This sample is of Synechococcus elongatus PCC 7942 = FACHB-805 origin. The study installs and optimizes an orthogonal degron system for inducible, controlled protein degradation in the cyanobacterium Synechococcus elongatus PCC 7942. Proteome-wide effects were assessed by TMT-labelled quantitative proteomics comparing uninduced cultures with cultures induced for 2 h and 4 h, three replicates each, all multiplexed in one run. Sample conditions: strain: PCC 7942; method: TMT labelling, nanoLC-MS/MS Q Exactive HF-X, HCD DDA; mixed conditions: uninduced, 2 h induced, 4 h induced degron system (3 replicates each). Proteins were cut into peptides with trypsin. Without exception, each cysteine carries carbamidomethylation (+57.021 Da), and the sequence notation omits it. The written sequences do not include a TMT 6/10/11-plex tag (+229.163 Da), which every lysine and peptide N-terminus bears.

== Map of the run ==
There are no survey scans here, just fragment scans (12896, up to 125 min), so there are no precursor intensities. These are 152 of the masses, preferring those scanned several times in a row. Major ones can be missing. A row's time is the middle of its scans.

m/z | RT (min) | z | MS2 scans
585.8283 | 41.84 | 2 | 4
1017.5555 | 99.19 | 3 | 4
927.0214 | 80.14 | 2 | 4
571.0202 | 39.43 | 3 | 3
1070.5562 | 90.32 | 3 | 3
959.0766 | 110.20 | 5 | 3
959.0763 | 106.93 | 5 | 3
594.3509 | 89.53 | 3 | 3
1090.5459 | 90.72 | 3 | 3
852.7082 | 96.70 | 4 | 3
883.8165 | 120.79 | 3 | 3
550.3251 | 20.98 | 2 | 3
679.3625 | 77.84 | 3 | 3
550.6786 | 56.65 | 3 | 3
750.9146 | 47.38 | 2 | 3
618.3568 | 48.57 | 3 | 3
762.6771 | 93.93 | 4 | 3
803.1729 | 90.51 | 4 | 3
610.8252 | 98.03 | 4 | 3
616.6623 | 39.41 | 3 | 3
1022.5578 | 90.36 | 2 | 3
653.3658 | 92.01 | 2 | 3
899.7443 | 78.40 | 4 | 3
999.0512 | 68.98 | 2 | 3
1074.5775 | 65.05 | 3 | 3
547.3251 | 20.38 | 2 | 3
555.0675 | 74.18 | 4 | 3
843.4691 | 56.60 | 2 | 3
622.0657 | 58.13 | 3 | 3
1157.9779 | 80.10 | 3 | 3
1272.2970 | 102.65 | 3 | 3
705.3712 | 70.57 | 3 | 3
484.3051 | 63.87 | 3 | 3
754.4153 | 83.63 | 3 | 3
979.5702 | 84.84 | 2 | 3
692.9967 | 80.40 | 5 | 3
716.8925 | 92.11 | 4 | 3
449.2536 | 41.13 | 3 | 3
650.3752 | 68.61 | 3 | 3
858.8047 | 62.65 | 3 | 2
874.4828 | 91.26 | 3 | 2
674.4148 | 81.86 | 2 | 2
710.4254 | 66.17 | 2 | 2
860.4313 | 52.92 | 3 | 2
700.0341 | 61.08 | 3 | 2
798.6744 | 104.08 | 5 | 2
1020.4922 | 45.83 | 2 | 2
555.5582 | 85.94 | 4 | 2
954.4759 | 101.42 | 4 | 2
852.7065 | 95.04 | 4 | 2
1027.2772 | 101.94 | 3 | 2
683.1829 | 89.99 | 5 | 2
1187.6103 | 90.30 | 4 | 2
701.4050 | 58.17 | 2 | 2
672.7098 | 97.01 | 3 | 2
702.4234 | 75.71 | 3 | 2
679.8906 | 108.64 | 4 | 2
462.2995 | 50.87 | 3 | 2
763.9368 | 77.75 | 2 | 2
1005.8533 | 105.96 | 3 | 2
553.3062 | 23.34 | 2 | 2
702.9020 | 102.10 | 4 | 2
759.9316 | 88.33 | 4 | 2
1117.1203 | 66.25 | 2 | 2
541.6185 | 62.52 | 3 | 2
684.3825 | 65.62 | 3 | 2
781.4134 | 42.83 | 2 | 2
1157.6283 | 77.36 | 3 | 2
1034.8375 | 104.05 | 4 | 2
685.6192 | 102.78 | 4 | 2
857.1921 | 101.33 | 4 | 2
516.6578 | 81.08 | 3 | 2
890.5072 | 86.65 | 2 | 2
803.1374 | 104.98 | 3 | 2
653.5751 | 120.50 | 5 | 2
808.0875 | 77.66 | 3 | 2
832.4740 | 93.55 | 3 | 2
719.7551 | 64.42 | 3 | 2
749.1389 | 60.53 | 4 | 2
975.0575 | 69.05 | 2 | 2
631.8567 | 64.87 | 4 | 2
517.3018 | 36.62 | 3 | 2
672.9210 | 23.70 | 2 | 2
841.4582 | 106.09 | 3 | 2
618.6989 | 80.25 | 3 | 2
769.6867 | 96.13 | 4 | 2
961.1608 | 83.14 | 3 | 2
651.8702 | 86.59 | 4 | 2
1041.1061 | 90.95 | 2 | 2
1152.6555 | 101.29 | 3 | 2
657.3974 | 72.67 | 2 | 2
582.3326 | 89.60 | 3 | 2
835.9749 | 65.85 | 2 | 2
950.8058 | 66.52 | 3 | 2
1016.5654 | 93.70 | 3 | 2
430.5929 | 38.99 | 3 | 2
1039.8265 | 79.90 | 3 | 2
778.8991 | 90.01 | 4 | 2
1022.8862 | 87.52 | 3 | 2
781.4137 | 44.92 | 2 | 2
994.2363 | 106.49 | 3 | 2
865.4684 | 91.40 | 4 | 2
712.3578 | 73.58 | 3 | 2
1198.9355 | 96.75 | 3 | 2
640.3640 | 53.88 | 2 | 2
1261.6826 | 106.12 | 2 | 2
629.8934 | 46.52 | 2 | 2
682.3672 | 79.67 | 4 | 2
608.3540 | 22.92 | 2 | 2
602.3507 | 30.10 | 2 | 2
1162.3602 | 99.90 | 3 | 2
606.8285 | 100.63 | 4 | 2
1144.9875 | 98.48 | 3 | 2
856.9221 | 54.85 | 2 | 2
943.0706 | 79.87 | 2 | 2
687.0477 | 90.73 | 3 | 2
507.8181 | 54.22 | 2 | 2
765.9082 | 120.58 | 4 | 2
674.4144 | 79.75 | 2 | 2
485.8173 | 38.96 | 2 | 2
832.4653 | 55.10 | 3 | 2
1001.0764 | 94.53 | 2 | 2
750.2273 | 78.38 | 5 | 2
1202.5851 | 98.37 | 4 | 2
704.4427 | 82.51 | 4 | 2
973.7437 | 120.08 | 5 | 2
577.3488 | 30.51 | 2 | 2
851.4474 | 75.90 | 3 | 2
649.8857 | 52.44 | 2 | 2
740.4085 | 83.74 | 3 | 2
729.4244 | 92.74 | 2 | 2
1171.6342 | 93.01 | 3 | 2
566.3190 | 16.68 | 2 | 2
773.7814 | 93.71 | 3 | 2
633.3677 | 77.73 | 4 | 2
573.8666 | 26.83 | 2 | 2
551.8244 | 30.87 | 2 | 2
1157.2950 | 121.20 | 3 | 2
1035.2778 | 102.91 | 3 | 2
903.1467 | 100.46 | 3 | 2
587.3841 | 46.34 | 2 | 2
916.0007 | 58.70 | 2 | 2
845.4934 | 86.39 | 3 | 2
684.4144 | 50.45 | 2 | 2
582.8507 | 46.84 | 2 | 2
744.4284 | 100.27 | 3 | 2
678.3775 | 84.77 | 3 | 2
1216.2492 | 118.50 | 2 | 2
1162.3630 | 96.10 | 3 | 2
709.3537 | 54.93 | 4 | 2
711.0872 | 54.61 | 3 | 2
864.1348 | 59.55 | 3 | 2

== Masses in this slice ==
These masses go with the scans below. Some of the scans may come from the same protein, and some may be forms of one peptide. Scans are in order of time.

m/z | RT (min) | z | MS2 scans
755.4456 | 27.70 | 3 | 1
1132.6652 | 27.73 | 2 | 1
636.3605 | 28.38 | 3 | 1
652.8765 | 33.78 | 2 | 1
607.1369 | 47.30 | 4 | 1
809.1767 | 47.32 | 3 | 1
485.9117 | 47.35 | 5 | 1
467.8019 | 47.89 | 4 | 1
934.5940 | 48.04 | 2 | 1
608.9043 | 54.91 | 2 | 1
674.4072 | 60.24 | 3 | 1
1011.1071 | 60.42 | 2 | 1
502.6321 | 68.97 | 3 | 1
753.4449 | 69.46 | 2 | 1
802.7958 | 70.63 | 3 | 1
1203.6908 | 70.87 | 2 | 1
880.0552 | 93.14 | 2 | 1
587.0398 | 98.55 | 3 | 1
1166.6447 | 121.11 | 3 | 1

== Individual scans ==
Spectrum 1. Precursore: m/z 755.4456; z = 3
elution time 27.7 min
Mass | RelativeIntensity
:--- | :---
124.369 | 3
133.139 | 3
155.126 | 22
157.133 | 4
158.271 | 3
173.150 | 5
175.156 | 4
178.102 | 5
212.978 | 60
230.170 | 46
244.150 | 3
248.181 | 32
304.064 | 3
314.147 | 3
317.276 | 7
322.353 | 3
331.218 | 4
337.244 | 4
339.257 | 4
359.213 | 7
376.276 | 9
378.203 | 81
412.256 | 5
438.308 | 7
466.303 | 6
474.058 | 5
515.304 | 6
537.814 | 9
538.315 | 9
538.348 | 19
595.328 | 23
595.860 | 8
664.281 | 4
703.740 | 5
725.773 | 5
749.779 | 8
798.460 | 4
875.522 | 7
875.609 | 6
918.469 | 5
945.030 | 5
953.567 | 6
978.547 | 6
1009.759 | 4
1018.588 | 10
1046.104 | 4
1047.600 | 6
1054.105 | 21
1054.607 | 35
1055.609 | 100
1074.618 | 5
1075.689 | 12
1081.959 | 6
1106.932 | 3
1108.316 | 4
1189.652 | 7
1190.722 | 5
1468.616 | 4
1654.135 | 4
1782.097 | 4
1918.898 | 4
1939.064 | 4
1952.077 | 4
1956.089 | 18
Marked peaks: {"230.170": "tag ion", "331.218": "a1", "359.213": "b1", "376.276": "y1", "438.308": "y4 2+", "515.304": "b3", "537.814": "b6 2+", "538.315": "b6 2+ iso1", "538.348": "y6 2+", "595.328": "b7 2+", "595.860": "y7 2+", "749.779": "prec-NH3 3+", "875.522": "y10 2+", "875.609": "y4", "945.030": "b12 2+", "953.567": "y12 2+", "1074.618": "b6", "1075.689": "y6", "1189.652": "b7", "1190.722": "y7"}
Suggested sequence: EGVSKDDAEAAKK, 99%
Protein: Large ribosomal subunit protein bL12 (rplL, Q31QK6)

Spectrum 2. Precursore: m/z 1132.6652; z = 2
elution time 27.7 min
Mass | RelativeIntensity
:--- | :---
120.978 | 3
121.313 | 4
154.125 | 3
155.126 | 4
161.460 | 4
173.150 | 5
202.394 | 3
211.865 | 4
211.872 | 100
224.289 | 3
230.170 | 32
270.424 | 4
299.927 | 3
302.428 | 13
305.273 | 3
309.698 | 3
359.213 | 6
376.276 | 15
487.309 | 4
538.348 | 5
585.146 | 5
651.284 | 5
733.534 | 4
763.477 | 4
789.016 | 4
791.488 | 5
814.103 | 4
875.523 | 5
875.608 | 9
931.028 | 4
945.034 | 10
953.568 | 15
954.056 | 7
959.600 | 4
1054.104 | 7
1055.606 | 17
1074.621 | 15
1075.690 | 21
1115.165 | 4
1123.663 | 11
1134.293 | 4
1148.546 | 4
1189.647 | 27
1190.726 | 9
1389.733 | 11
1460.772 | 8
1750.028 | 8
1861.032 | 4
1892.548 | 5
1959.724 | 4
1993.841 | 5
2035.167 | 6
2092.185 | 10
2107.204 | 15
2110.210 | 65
Same neutral mass as scan 1, in a different charge state and at about the same time. The peaks in common include that scan's b12 2+, y1, y4, y6, y6 2+, y7, y10 2+ and y12 2+.
Marked peaks: {"230.170": "tag ion", "359.213": "b1", "376.276": "y1", "487.309": "a3", "538.348": "y6 2+", "733.534": "y2", "875.523": "y10 2+", "875.608": "y4", "945.034": "b12 2+", "953.568": "y12 2+", "959.600": "b5", "1074.621": "b6", "1075.690": "y6", "1123.663": "prec-H2O 2+", "1189.647": "b7", "1190.726": "y7", "1389.733": "b9", "1460.772": "b10", "1750.028": "y10"}
Suggested sequence: EGVSKDDAEAAKK, 99%
Protein: Large ribosomal subunit protein bL12 (rplL, Q31QK6)

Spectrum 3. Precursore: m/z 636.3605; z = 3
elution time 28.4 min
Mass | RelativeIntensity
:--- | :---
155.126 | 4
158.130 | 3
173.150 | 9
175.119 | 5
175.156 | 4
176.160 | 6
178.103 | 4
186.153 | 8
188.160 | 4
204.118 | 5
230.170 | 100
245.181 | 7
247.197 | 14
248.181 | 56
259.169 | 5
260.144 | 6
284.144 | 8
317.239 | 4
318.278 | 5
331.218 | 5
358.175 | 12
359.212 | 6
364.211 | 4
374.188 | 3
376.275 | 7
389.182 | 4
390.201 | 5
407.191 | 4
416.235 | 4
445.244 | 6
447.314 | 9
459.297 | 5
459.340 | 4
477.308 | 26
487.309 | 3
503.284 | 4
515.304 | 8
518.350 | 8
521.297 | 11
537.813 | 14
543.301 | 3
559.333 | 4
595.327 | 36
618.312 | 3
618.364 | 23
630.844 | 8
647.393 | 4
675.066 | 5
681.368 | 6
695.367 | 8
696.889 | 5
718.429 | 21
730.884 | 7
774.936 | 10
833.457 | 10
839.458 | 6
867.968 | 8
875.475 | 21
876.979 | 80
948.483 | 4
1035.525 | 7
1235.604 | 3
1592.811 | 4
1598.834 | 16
Against scan 1, the neutral mass is about 357.26 Da lighter. Shared peaks include that scan's b1, b3, b6 2+, b7 2+ and y1. Moved by the same mass, divided by the ion's charge: scan 1's y4 to 518.350 (y3 here), y6 to 718.429 (y5 here), y7 to 833.457 (y6 here), y10 2+ to 696.889 (y9 2+ here), y12 2+ to 774.936 (y11 2+ here).
Marked peaks: {"230.170": "tag ion", "331.218": "a1", "359.212": "b1", "376.275": "y1", "416.235": "b2", "447.314": "y2", "487.309": "a3", "515.304": "b3", "518.350": "y3", "537.813": "b6 2+", "595.327": "b7 2+", "630.844": "b8 2+", "647.393": "y4", "695.367": "b9 2+", "696.889": "y9 2+", "718.429": "y5", "730.884": "b10 2+", "774.936": "y11 2+", "833.457": "y6", "948.483": "y7"}
Suggested sequence: EGVSKDDAEAAK, 99%
Protein: Large ribosomal subunit protein bL12 (rplL, Q31QK6)

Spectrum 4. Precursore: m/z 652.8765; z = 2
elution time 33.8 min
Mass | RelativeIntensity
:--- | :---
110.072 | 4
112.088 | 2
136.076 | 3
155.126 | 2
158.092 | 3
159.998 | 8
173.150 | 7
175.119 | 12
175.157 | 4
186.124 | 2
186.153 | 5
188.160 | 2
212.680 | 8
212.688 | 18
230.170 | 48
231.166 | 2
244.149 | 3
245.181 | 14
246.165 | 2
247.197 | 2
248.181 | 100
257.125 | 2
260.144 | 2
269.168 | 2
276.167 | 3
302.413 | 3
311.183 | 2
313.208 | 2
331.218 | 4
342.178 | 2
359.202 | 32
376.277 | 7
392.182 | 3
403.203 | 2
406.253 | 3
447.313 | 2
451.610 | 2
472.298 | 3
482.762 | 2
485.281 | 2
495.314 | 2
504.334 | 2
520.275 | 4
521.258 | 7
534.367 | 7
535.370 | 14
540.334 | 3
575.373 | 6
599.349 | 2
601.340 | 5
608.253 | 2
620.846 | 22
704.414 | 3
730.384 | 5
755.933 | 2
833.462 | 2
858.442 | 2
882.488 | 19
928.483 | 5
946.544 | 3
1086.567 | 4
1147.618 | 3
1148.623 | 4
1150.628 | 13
Marked peaks: {"230.170": "tag ion", "331.218": "a1", "376.277": "y1", "447.313": "y2", "472.298": "b2", "504.334": "y3", "575.373": "y4", "601.340": "b3", "704.414": "y5", "730.384": "b4", "833.462": "y6", "858.442": "b6", "946.544": "y7"}
Suggested sequence: ELEEAGAK, 90%
Protein: Large ribosomal subunit protein bL12 (rplL, Q31QK6)

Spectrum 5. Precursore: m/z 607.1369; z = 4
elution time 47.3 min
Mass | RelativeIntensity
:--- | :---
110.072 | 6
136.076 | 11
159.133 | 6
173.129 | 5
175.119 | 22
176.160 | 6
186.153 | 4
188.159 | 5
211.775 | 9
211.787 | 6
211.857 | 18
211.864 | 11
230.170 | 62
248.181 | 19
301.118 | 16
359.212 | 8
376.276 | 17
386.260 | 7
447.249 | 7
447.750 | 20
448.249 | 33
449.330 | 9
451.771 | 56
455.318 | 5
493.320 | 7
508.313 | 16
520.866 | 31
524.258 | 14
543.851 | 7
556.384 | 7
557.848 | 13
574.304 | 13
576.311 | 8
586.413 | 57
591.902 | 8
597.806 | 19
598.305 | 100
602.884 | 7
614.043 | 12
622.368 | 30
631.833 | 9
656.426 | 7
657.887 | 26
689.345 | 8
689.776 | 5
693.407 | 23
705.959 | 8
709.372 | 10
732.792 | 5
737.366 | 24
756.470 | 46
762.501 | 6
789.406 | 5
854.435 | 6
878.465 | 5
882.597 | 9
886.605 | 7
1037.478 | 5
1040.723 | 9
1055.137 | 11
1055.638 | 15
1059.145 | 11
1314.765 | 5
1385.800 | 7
Marked peaks: {"230.170": "tag ion", "359.212": "b1", "376.276": "y1", "451.771": "b4 2+", "508.313": "b5 2+", "520.866": "y5 2+", "556.384": "y6 2+", "557.848": "b6 2+", "586.413": "y3", "591.902": "y7 2+", "602.884": "prec-NH3 4+", "614.043": "b11 3+", "622.368": "b7 2+", "656.426": "y8 2+", "657.887": "b8 2+", "689.776": "y13 3+", "693.407": "b9 2+", "705.959": "y9 2+", "762.501": "y10 2+", "1040.723": "y5", "1314.765": "b8", "1385.800": "b9"}
Suggested sequence: EAKDLVEAAPKPIK, 99%
Protein: Large ribosomal subunit protein bL12 (rplL, Q31QK6)

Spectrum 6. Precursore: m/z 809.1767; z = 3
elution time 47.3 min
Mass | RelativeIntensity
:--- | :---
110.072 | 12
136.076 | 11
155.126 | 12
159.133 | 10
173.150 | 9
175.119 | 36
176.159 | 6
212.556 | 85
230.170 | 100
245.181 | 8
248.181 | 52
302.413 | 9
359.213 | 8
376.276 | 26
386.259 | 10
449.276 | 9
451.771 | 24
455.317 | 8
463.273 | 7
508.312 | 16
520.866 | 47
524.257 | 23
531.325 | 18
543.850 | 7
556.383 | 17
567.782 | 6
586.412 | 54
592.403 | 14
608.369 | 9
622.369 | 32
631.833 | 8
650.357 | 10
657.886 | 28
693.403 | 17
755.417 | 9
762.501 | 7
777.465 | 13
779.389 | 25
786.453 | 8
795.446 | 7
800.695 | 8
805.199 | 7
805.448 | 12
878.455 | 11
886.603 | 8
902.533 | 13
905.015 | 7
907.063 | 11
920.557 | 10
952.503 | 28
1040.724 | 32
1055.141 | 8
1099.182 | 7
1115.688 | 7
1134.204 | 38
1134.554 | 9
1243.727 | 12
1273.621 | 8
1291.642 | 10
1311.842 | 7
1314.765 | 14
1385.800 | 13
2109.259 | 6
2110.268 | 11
Same neutral mass as scan 5, in a different charge state and at about the same time. The peaks in common include that scan's b9, b9 2+, y1, y3, y5, y5 2+, y6 2+ and y10 2+.
Marked peaks: {"230.170": "tag ion", "245.181": "y2 2+", "359.213": "b1", "376.276": "y1", "451.771": "b4 2+", "508.312": "b5 2+", "520.866": "y5 2+", "556.383": "y6 2+", "586.412": "y3", "622.369": "b7 2+", "657.886": "b8 2+", "693.403": "b9 2+", "762.501": "y10 2+", "902.533": "b4", "920.557": "b11 2+", "1040.724": "y5", "1243.727": "b7", "1311.842": "y8", "1314.765": "b8", "1385.800": "b9"}
Suggested sequence: EAKDLVEAAPKPIK, 99%
Protein: Large ribosomal subunit protein bL12 (rplL, Q31QK6)

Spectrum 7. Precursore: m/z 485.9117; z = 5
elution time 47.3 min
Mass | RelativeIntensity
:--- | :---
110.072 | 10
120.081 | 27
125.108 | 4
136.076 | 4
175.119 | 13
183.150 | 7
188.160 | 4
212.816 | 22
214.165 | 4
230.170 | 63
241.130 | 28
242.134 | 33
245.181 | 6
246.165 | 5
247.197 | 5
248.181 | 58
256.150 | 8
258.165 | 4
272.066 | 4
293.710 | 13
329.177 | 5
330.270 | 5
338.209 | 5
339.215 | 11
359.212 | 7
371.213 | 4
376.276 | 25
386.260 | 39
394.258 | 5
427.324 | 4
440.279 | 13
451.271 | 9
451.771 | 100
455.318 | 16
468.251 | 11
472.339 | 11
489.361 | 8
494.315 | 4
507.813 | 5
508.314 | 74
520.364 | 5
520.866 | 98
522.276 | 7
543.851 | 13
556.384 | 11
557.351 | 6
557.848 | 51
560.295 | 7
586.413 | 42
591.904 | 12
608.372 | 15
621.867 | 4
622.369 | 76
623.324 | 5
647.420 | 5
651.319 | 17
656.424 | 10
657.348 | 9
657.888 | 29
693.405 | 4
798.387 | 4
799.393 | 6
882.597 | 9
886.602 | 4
Same neutral mass as scan 5, at another charge and at about the same time. The peaks in common include that scan's b8 2+, b9 2+, y1, y3, y5 2+, y6 2+, y7 2+ and y8 2+.
Marked peaks: {"230.170": "tag ion", "245.181": "y2 2+", "293.710": "y3 2+", "359.212": "b1", "376.276": "y1", "394.258": "b3 2+", "427.324": "internal-PK-CO", "451.771": "b4 2+", "455.318": "internal-PK", "472.339": "y4 2+", "489.361": "y2", "508.314": "b5 2+", "520.866": "y5 2+", "556.384": "y6 2+", "557.848": "b6 2+", "586.413": "y3", "591.904": "y7 2+", "622.369": "b7 2+", "647.420": "y8-H2O 2+", "656.424": "y8 2+", "657.888": "b8 2+", "693.405": "b9 2+"}
Suggested sequence: EAKDLVEAAPKPIK, 99%
Protein: Large ribosomal subunit protein bL12 (rplL, Q31QK6)

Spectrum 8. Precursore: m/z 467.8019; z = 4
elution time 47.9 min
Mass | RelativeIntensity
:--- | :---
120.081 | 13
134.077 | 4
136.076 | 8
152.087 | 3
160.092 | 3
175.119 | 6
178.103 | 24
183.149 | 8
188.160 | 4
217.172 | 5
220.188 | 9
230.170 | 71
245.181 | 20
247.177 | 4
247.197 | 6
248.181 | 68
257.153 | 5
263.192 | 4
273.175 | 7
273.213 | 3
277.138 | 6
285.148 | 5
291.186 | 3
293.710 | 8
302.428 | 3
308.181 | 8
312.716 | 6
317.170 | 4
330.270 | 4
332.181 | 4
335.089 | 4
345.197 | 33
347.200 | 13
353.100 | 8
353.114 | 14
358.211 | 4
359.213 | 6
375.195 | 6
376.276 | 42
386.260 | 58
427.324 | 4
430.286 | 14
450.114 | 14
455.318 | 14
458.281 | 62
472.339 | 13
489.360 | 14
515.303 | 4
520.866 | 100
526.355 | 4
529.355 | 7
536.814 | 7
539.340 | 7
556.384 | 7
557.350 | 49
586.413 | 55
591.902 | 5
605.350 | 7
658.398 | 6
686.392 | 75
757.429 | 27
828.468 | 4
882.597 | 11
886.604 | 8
Against scan 6, this peptide measures about 557.33 Da lighter. Shared peaks include scan 6's y1, y2 2+, y3, y5 2+ and y6 2+. Moved by the same mass: scan 6's b4 to 345.197 (b1 here), b7 to 686.392 (b4 here), b8 to 757.429 (b5 here), b9 to 828.468 (b6 here).
Marked peaks: {"230.170": "tag ion", "245.181": "y2 2+", "293.710": "y3 2+", "345.197": "b1", "376.276": "y1", "427.324": "internal-PK-CO", "430.286": "a2", "455.318": "internal-PK", "458.281": "b2", "472.339": "y4 2+", "489.360": "y2", "520.866": "y5 2+", "526.355": "internal-APK", "529.355": "a3", "539.340": "b3-H2O", "556.384": "y6 2+", "557.350": "b3", "586.413": "y3", "591.902": "y7 2+", "658.398": "a4", "686.392": "b4", "757.429": "b5", "828.468": "b6"}
Suggested sequence: DLVEAAPKPIK, 99%
Protein: Large ribosomal subunit protein bL12 (rplL, Q31QK6)

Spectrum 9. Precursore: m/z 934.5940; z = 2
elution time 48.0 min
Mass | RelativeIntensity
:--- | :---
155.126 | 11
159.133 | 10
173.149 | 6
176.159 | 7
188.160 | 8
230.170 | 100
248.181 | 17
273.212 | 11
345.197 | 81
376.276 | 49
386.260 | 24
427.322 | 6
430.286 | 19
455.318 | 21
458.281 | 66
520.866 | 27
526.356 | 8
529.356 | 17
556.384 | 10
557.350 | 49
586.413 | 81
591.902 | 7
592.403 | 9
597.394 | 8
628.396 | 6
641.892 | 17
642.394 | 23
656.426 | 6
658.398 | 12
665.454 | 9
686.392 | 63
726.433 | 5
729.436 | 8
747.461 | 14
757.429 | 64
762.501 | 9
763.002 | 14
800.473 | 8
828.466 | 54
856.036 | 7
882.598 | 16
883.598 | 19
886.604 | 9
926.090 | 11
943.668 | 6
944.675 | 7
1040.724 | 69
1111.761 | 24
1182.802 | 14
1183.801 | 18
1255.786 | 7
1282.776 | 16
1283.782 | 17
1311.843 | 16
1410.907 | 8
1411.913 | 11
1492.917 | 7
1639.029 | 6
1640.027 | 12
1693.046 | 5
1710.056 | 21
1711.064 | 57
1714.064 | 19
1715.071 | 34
Same neutral mass as scan 8, in a different charge state and at about the same time. Shared peaks include that scan's b4, b5, b6, y1, y3, y5 2+, y6 2+ and y7 2+.
Marked peaks: {"230.170": "tag ion", "345.197": "b1", "376.276": "y1", "427.322": "internal-PK-CO", "430.286": "a2", "455.318": "internal-PK", "458.281": "b2", "520.866": "y5 2+", "526.356": "internal-APK", "529.356": "a3", "556.384": "y6 2+", "557.350": "b3", "586.413": "y3", "591.902": "y7 2+", "592.403": "y7 2+ iso1", "597.394": "internal-AAPK", "641.892": "b8 2+", "642.394": "b8 2+ iso1", "656.426": "y8 2+", "658.398": "a4", "665.454": "internal-PKPI", "686.392": "b4", "729.436": "a5", "757.429": "b5", "762.501": "y10 2+", "763.002": "y10 2+ iso1", "800.473": "a6", "828.466": "b6", "926.090": "prec-NH3 2+", "943.668": "y4", "944.675": "y4 iso1", "1040.724": "y5", "1111.761": "y6", "1182.802": "y7", "1183.801": "y7 iso1", "1282.776": "b8", "1283.782": "b8 iso1", "1311.843": "y8", "1410.907": "y9", "1411.913": "y9 iso1", "1492.917": "b10"}
Suggested sequence: DLVEAAPKPIK, 99%
Protein: Large ribosomal subunit protein bL12 (rplL, Q31QK6)

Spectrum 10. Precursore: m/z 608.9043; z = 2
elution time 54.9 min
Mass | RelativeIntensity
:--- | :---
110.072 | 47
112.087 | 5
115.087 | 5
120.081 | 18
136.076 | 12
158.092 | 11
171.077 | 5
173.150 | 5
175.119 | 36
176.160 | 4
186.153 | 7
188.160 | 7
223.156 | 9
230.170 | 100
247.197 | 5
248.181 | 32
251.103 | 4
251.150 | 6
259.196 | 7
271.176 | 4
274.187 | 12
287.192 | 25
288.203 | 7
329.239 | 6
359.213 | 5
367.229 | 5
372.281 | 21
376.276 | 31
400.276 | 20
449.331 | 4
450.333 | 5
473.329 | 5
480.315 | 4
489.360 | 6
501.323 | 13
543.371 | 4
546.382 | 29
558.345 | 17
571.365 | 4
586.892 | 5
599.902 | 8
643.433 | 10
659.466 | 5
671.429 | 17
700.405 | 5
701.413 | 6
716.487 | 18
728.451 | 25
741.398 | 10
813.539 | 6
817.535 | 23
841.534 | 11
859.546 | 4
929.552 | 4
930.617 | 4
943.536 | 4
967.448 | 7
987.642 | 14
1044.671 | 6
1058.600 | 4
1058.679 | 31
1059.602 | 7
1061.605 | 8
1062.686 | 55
Marked peaks: {"230.170": "tag ion", "259.196": "a1", "287.192": "b1", "372.281": "a2", "376.276": "y1", "400.276": "b2", "473.329": "a3", "489.360": "y2", "501.323": "b3", "546.382": "y3", "558.345": "b4", "599.902": "prec-H2O 2+", "643.433": "a5", "659.466": "y4", "671.429": "b5", "716.487": "y5", "728.451": "b6", "813.539": "a7", "817.535": "y6", "841.534": "b7", "930.617": "y7"}
Suggested sequence: GITGLGLK, 99%
Protein: Large ribosomal subunit protein bL12 (rplL, Q31QK6)

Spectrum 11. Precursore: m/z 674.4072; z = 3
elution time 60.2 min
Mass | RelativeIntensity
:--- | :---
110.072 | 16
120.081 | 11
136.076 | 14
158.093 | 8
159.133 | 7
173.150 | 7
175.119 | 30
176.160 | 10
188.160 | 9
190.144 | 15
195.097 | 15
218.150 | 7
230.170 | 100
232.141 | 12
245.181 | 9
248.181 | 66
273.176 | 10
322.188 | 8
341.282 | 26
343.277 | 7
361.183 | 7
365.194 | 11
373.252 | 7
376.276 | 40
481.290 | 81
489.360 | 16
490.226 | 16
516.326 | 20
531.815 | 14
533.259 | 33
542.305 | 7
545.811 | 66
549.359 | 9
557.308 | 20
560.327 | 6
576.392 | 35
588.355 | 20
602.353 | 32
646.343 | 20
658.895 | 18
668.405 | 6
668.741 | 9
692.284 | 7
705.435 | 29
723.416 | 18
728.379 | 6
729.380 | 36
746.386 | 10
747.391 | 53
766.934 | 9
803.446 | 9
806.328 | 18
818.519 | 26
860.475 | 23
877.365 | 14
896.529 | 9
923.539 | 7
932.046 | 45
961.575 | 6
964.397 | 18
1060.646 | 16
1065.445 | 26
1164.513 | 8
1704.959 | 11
Marked peaks: {"230.170": "tag ion", "245.181": "y2 2+", "373.252": "b3 2+", "376.276": "y1", "481.290": "b5 2+", "489.360": "y2", "545.811": "b6 2+", "576.392": "y3", "602.353": "b7 2+", "658.895": "b8 2+", "668.405": "prec-H2O 3+", "668.741": "prec-H2O 3+ iso1", "705.435": "y4", "723.416": "b9 2+", "766.934": "b10 2+", "818.519": "y5", "961.575": "b5", "1060.646": "y7"}
Suggested sequence: SAKTDEILESLK, 99%
Protein: Large ribosomal subunit protein bL12 (rplL, Q31QK6)
Another precursor seems to contribute: GMDITIVTSANSDEEGR, 3+, precursor 675.33. Ions: y1 175.119, y2 232.141, y3 361.183, y4 490.226, b3 533.259, b4 646.343, y6 692.284, b5 747.391, y7 806.328, b6 860.475, y8 877.365, y9 964.397, y10 1065.445, y11 1164.513

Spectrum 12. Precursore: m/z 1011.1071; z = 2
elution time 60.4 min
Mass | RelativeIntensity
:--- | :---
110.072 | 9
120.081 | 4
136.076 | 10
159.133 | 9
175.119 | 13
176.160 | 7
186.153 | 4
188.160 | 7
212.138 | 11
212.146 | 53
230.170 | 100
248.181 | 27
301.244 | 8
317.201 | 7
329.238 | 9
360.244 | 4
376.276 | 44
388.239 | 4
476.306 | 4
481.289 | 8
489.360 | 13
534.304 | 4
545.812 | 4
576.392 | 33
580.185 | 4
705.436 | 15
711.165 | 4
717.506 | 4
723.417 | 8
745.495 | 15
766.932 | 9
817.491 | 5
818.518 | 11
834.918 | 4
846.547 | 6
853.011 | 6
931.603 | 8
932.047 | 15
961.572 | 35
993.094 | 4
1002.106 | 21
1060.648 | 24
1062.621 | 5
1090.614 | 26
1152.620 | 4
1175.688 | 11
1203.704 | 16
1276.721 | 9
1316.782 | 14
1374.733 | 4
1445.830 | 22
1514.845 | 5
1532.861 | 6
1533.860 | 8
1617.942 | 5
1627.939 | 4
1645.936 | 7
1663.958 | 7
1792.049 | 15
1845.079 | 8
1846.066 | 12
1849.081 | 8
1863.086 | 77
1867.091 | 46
Same neutral mass as scan 11, at another charge and at about the same time. Shared peaks include scan 11's b9 2+, b10 2+, y1, y2, y3, y4, y5 and y7.
Marked peaks: {"230.170": "tag ion", "317.201": "b1", "360.244": "a2", "376.276": "y1", "388.239": "b2", "489.360": "y2", "545.812": "b6 2+", "576.392": "y3", "705.436": "y4", "717.506": "a3", "723.417": "b9 2+", "745.495": "b3", "766.932": "b10 2+", "817.491": "y10 2+", "818.518": "y5", "846.547": "b4", "853.011": "y11 2+", "931.603": "y6", "961.572": "b5", "1002.106": "prec-H2O 2+", "1060.648": "y7", "1062.621": "a6", "1090.614": "b6", "1203.704": "b7", "1276.721": "y9", "1316.782": "b8", "1445.830": "b9", "1514.845": "b10-H2O", "1532.861": "b10", "1533.860": "b10 iso1", "1617.942": "a11", "1627.939": "b11-H2O", "1645.936": "b11"}
Suggested sequence: SAKTDEILESLK, 99%
Protein: Large ribosomal subunit protein bL12 (rplL, Q31QK6)

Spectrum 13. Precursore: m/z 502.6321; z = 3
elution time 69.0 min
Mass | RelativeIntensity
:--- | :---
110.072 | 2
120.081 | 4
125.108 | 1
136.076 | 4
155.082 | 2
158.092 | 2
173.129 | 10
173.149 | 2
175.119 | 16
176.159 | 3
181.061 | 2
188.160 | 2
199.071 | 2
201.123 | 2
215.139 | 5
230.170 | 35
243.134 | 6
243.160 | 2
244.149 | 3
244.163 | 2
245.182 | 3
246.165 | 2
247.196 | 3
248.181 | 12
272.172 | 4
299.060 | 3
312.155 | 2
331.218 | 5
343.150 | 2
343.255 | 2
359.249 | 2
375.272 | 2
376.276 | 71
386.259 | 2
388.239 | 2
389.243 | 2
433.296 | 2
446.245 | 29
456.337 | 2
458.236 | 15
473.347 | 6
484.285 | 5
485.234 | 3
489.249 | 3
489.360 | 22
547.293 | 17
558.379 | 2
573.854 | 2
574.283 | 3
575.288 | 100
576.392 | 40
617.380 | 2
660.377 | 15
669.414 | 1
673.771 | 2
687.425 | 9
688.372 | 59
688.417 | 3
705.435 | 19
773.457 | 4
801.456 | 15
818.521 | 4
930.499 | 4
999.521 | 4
Relative to scan 12, this peptide measures about 515.33 Da lighter. Shared peaks include that scan's y1, y2, y3, y4 and y5. Shifted by that mass: scan 12's b4 to 331.218 (b1 here), b5 to 446.245 (b2 here), b6 to 575.288 (b3 here), b7 to 688.372 (b4 here), b8 to 801.456 (b5 here).
Marked peaks: {"173.129": "internal-SL-CO", "201.123": "internal-SL", "215.139": "internal-EI-CO", "230.170": "tag ion", "243.134": "internal-EI", "245.182": "y2 2+", "331.218": "b1", "359.249": "y1-NH3", "376.276": "y1", "446.245": "b2", "489.360": "y2", "547.293": "a3", "558.379": "y3-H2O", "575.288": "b3", "576.392": "y3", "660.377": "a4", "687.425": "y4-H2O", "688.372": "b4", "705.435": "y4", "773.457": "a5", "801.456": "b5", "818.521": "y5", "930.499": "b6", "999.521": "b7-H2O"}
Suggested sequence: TDEILESLK, 99%
Protein: Large ribosomal subunit protein bL12 (rplL, Q31QK6)

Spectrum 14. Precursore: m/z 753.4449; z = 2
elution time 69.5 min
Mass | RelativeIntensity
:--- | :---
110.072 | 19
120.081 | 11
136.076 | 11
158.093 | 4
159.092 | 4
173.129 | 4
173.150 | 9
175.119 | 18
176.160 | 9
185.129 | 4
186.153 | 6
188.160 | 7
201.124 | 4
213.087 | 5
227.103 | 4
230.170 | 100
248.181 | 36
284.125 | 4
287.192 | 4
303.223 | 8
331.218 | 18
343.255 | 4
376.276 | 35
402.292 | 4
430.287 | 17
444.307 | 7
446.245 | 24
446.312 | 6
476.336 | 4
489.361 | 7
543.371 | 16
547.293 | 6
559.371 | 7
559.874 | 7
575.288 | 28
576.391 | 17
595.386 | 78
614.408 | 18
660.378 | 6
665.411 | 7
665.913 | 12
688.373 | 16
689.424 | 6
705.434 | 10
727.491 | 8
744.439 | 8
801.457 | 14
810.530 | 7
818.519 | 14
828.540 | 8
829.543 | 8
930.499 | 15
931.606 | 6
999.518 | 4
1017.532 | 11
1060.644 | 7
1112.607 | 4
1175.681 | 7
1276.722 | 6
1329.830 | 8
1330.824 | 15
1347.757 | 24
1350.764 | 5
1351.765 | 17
The same neutral mass as scan 13, in a different charge state and at about the same time. Shared peaks include scan 13's b4, b5, b6, y1, y2, y3, y4 and y5.
Marked peaks: {"230.170": "tag ion", "303.223": "a1", "331.218": "b1", "376.276": "y1", "446.245": "b2", "489.361": "y2", "547.293": "a3", "559.371": "y3-NH3", "575.288": "b3", "576.391": "y3", "660.378": "a4", "688.373": "b4", "705.434": "y4", "744.439": "prec-H2O 2+", "801.457": "b5", "818.519": "y5", "930.499": "b6", "931.606": "y6", "999.518": "b7-H2O", "1017.532": "b7", "1060.644": "y7", "1112.607": "b8-H2O", "1175.681": "y8"}
Suggested sequence: TDEILESLK, 99%
Protein: Large ribosomal subunit protein bL12 (rplL, Q31QK6)
Another precursor seems to contribute: TVIALTVPDAEALKK, 3+, precursor 752.81. Ions: b2 430.287, b3 543.371, b4 614.408, b5 727.491, b6 828.540

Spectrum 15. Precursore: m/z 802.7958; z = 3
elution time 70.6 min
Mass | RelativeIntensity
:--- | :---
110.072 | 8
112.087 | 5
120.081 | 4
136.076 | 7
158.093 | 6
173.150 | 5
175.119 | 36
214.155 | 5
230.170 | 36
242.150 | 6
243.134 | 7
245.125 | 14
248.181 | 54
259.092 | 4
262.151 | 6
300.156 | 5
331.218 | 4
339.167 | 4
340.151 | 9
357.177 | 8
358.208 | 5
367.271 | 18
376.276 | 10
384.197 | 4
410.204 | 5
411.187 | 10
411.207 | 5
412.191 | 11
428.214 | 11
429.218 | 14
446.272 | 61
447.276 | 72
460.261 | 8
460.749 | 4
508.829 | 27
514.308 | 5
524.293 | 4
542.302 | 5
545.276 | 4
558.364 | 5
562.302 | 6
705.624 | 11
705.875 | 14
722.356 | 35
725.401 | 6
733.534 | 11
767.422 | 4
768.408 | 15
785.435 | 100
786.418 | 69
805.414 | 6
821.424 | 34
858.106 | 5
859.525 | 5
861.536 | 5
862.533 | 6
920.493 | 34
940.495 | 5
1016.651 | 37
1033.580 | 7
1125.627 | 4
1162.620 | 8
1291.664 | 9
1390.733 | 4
Marked peaks: {"120.081": "immonium F", "230.170": "tag ion", "331.218": "b1", "367.271": "y2 2+", "376.276": "y1", "460.261": "b2", "508.829": "y5 2+", "558.364": "y6 2+", "722.356": "b4", "733.534": "y2", "821.424": "b5", "920.493": "b6", "1016.651": "y5", "1033.580": "b7", "1162.620": "b8", "1291.664": "b9", "1390.733": "b10"}
Suggested sequence: TEFDVVLEEVPADKK, 99%
Protein: Large ribosomal subunit protein bL12 (rplL, Q31QK6)

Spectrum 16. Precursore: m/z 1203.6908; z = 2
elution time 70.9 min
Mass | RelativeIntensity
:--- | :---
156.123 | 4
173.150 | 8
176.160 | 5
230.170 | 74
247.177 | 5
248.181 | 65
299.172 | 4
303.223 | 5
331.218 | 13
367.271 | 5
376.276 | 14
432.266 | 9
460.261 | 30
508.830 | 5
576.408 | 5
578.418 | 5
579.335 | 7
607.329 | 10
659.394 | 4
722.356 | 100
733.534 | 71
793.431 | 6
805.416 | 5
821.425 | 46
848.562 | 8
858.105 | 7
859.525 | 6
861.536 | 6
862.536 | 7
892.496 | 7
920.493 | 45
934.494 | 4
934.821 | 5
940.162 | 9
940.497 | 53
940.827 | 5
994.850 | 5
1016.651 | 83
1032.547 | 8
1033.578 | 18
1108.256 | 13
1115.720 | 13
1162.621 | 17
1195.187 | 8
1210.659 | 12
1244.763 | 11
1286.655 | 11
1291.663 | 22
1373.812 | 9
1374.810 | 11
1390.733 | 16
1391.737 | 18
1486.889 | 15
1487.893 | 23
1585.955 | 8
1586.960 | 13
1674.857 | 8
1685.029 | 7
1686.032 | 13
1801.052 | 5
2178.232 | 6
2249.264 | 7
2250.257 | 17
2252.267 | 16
Same neutral mass as scan 15, in a different charge state and at about the same time. The peaks in common include that scan's b6, b7, b8, b9, b10, y1, y2 and y5.
Marked peaks: {"230.170": "tag ion", "303.223": "a1", "331.218": "b1", "376.276": "y1", "432.266": "a2", "460.261": "b2", "579.335": "a3", "607.329": "b3", "722.356": "b4", "733.534": "y2", "793.431": "a5", "821.425": "b5", "848.562": "y3", "892.496": "a6", "920.493": "b6", "1016.651": "y5", "1033.578": "b7", "1115.720": "y6", "1162.621": "b8", "1195.187": "prec-NH3 2+", "1244.763": "y7", "1291.663": "b9", "1373.812": "y8", "1374.810": "y8 iso1", "1390.733": "b10", "1391.737": "b10 iso1", "1486.889": "y9", "1487.893": "y9 iso1", "1585.955": "y10", "1586.960": "y10 iso1", "1685.029": "y11", "1686.032": "y11 iso1"}
Suggested sequence: TEFDVVLEEVPADKK, 99%
Protein: Large ribosomal subunit protein bL12 (rplL, Q31QK6)

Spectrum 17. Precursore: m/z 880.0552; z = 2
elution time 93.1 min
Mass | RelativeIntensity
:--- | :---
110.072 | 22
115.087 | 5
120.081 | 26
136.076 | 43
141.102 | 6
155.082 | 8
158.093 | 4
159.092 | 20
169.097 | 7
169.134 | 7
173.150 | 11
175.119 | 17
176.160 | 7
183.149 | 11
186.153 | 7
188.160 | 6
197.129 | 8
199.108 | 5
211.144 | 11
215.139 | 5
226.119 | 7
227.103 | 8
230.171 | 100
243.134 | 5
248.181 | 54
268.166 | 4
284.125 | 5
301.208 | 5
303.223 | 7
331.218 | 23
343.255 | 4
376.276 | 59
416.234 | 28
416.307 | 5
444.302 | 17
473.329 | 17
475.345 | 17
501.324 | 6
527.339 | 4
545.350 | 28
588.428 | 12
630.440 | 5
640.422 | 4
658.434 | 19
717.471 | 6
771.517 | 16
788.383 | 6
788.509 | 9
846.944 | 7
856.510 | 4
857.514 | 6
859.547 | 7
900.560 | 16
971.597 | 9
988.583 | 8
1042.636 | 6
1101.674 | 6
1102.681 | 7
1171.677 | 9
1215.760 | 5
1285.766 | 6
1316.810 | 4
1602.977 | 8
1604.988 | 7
Marked peaks: {"230.171": "tag ion", "303.223": "a1", "331.218": "b1", "376.276": "y1", "416.307": "a2", "444.302": "b2", "475.345": "y2", "527.339": "b3-H2O", "545.350": "b3", "588.428": "y3", "630.440": "a4", "640.422": "b4-H2O", "658.434": "b4", "717.471": "y4", "771.517": "b5", "788.509": "y5", "859.547": "y6", "900.560": "b6", "971.597": "b7", "988.583": "y7", "1042.636": "b8", "1101.674": "y8", "1102.681": "y8 iso1", "1171.677": "b9"}
Suggested sequence: TLTLLEAAELVK, 99%
Protein: Large ribosomal subunit protein bL12 (rplL, Q31QK6)

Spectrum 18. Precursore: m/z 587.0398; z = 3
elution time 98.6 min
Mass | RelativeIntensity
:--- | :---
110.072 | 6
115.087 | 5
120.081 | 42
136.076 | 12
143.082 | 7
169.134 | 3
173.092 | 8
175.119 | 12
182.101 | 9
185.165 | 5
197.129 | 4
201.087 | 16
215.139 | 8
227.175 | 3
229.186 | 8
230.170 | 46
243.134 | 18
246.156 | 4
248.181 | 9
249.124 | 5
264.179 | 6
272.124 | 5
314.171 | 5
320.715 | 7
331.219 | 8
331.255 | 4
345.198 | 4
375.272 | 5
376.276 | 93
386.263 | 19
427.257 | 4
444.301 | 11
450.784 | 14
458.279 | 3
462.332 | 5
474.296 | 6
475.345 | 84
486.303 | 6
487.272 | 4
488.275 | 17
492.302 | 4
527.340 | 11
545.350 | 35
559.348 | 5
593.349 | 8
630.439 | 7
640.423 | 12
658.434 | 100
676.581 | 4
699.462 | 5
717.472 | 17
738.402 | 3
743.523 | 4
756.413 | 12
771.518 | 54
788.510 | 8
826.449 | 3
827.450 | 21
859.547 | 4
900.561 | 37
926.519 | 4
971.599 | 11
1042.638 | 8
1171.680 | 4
The same neutral mass as scan 17, in a different charge state, but 5 min later. Recurring here: that scan's b7, b8, b9, y1, y2, y4, y5 and y6.
Marked peaks: {"115.087": "internal-AA-CO", "143.082": "internal-AA", "173.092": "internal-EA-CO", "197.129": "internal-LT-H2O", "201.087": "internal-EA", "215.139": "internal-LT", "227.175": "internal-LL", "230.170": "tag ion", "243.134": "internal-LE", "272.124": "internal-EAA", "314.171": "internal-LEA", "331.219": "b1", "376.276": "y1", "427.257": "internal-LLEA", "444.301": "b2", "475.345": "y2", "527.340": "b3-H2O", "545.350": "b3", "630.439": "a4", "640.423": "b4-H2O", "658.434": "b4", "699.462": "y4-H2O", "717.472": "y4", "743.523": "a5", "771.518": "b5", "788.510": "y5", "859.547": "y6", "900.561": "b6", "971.599": "b7", "1042.638": "b8", "1171.680": "b9"}
Suggested sequence: TLTLLEAAELVK, 99%
Protein: Large ribosomal subunit protein bL12 (rplL, Q31QK6)

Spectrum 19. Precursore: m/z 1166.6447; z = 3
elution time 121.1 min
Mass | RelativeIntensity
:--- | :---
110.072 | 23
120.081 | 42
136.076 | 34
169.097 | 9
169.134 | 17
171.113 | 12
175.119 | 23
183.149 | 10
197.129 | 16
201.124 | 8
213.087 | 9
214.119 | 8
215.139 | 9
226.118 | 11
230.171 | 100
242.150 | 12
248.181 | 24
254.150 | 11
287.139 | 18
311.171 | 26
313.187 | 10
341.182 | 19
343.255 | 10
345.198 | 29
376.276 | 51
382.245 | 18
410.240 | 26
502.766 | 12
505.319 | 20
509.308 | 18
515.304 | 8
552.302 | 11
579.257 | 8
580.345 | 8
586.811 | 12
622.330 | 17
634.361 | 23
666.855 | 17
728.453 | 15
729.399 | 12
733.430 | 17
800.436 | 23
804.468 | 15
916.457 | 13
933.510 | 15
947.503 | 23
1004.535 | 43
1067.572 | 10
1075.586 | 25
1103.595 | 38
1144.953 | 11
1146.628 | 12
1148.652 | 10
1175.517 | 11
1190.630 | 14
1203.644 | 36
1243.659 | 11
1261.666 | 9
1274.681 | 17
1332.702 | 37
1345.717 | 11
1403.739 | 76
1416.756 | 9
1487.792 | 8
Marked peaks: {"120.081": "immonium F", "169.097": "internal-AP", "169.134": "internal-PV-CO", "171.113": "internal-VA", "197.129": "internal-PV", "214.119": "internal-AAA", "230.171": "tag ion", "242.150": "internal-VAA", "254.150": "internal-PVG", "311.171": "internal-AAAP", "313.187": "internal-VGGV", "376.276": "y1", "410.240": "internal-PVGGV", "505.319": "y2", "509.308": "internal-PVGGVV", "634.361": "y3", "729.399": "b4", "733.430": "y4", "800.436": "b5", "804.468": "y5", "933.510": "y6", "947.503": "b6", "1004.535": "b7", "1075.586": "y8", "1103.595": "b8", "1146.628": "y9", "1190.630": "b9", "1203.644": "y10", "1243.659": "b10-H2O", "1261.666": "b10", "1274.681": "y11", "1332.702": "b11", "1345.717": "y12", "1403.739": "b12", "1416.756": "y13", "1487.792": "y14"}
Suggested sequence: QIEEAFGVSAAAPVGGVVVAAAAGAAAEAVEEK, 85%; else IQEEAFGVSAAAPVGGVVVAAAAGAAAEAVEEK, 5%
Protein: Large ribosomal subunit protein bL12 (rplL, Q31QK6)

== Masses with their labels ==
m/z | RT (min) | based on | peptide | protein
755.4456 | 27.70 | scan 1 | EGVSKDDAEAAKK | rplL
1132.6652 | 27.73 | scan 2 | EGVSKDDAEAAKK | rplL
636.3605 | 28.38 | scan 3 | EGVSKDDAEAAK | rplL
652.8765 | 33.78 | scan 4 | ELEEAGAK | rplL
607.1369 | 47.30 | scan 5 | EAKDLVEAAPKPIK | rplL
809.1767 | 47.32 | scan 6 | EAKDLVEAAPKPIK | rplL
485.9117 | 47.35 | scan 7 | EAKDLVEAAPKPIK | rplL
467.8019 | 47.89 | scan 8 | DLVEAAPKPIK | rplL
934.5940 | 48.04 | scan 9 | DLVEAAPKPIK | rplL
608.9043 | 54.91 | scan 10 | GITGLGLK | rplL
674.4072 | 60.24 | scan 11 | SAKTDEILESLK | rplL
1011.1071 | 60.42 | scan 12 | SAKTDEILESLK | rplL
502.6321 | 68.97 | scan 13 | TDEILESLK | rplL
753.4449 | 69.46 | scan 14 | TDEILESLK | rplL
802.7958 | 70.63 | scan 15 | TEFDVVLEEVPADKK | rplL
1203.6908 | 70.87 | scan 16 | TEFDVVLEEVPADKK | rplL
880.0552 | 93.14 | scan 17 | TLTLLEAAELVK | rplL
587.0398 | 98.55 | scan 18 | TLTLLEAAELVK | rplL
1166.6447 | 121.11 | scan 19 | QIEEAFGVSAAAPVGGVVVAAAAGAAAEAVEEK | rplL

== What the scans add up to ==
- Scans 1, 2, 3, 4, 5, 6, 7, 8, 9, 10, 11, 12, 13, 14, 15, 16, 17, 18 and 19: 11 peptides of Large ribosomal subunit protein bL12 (rplL, Q31QK6). These scans cover residues 2-73 and 82-124 of its 128 residues.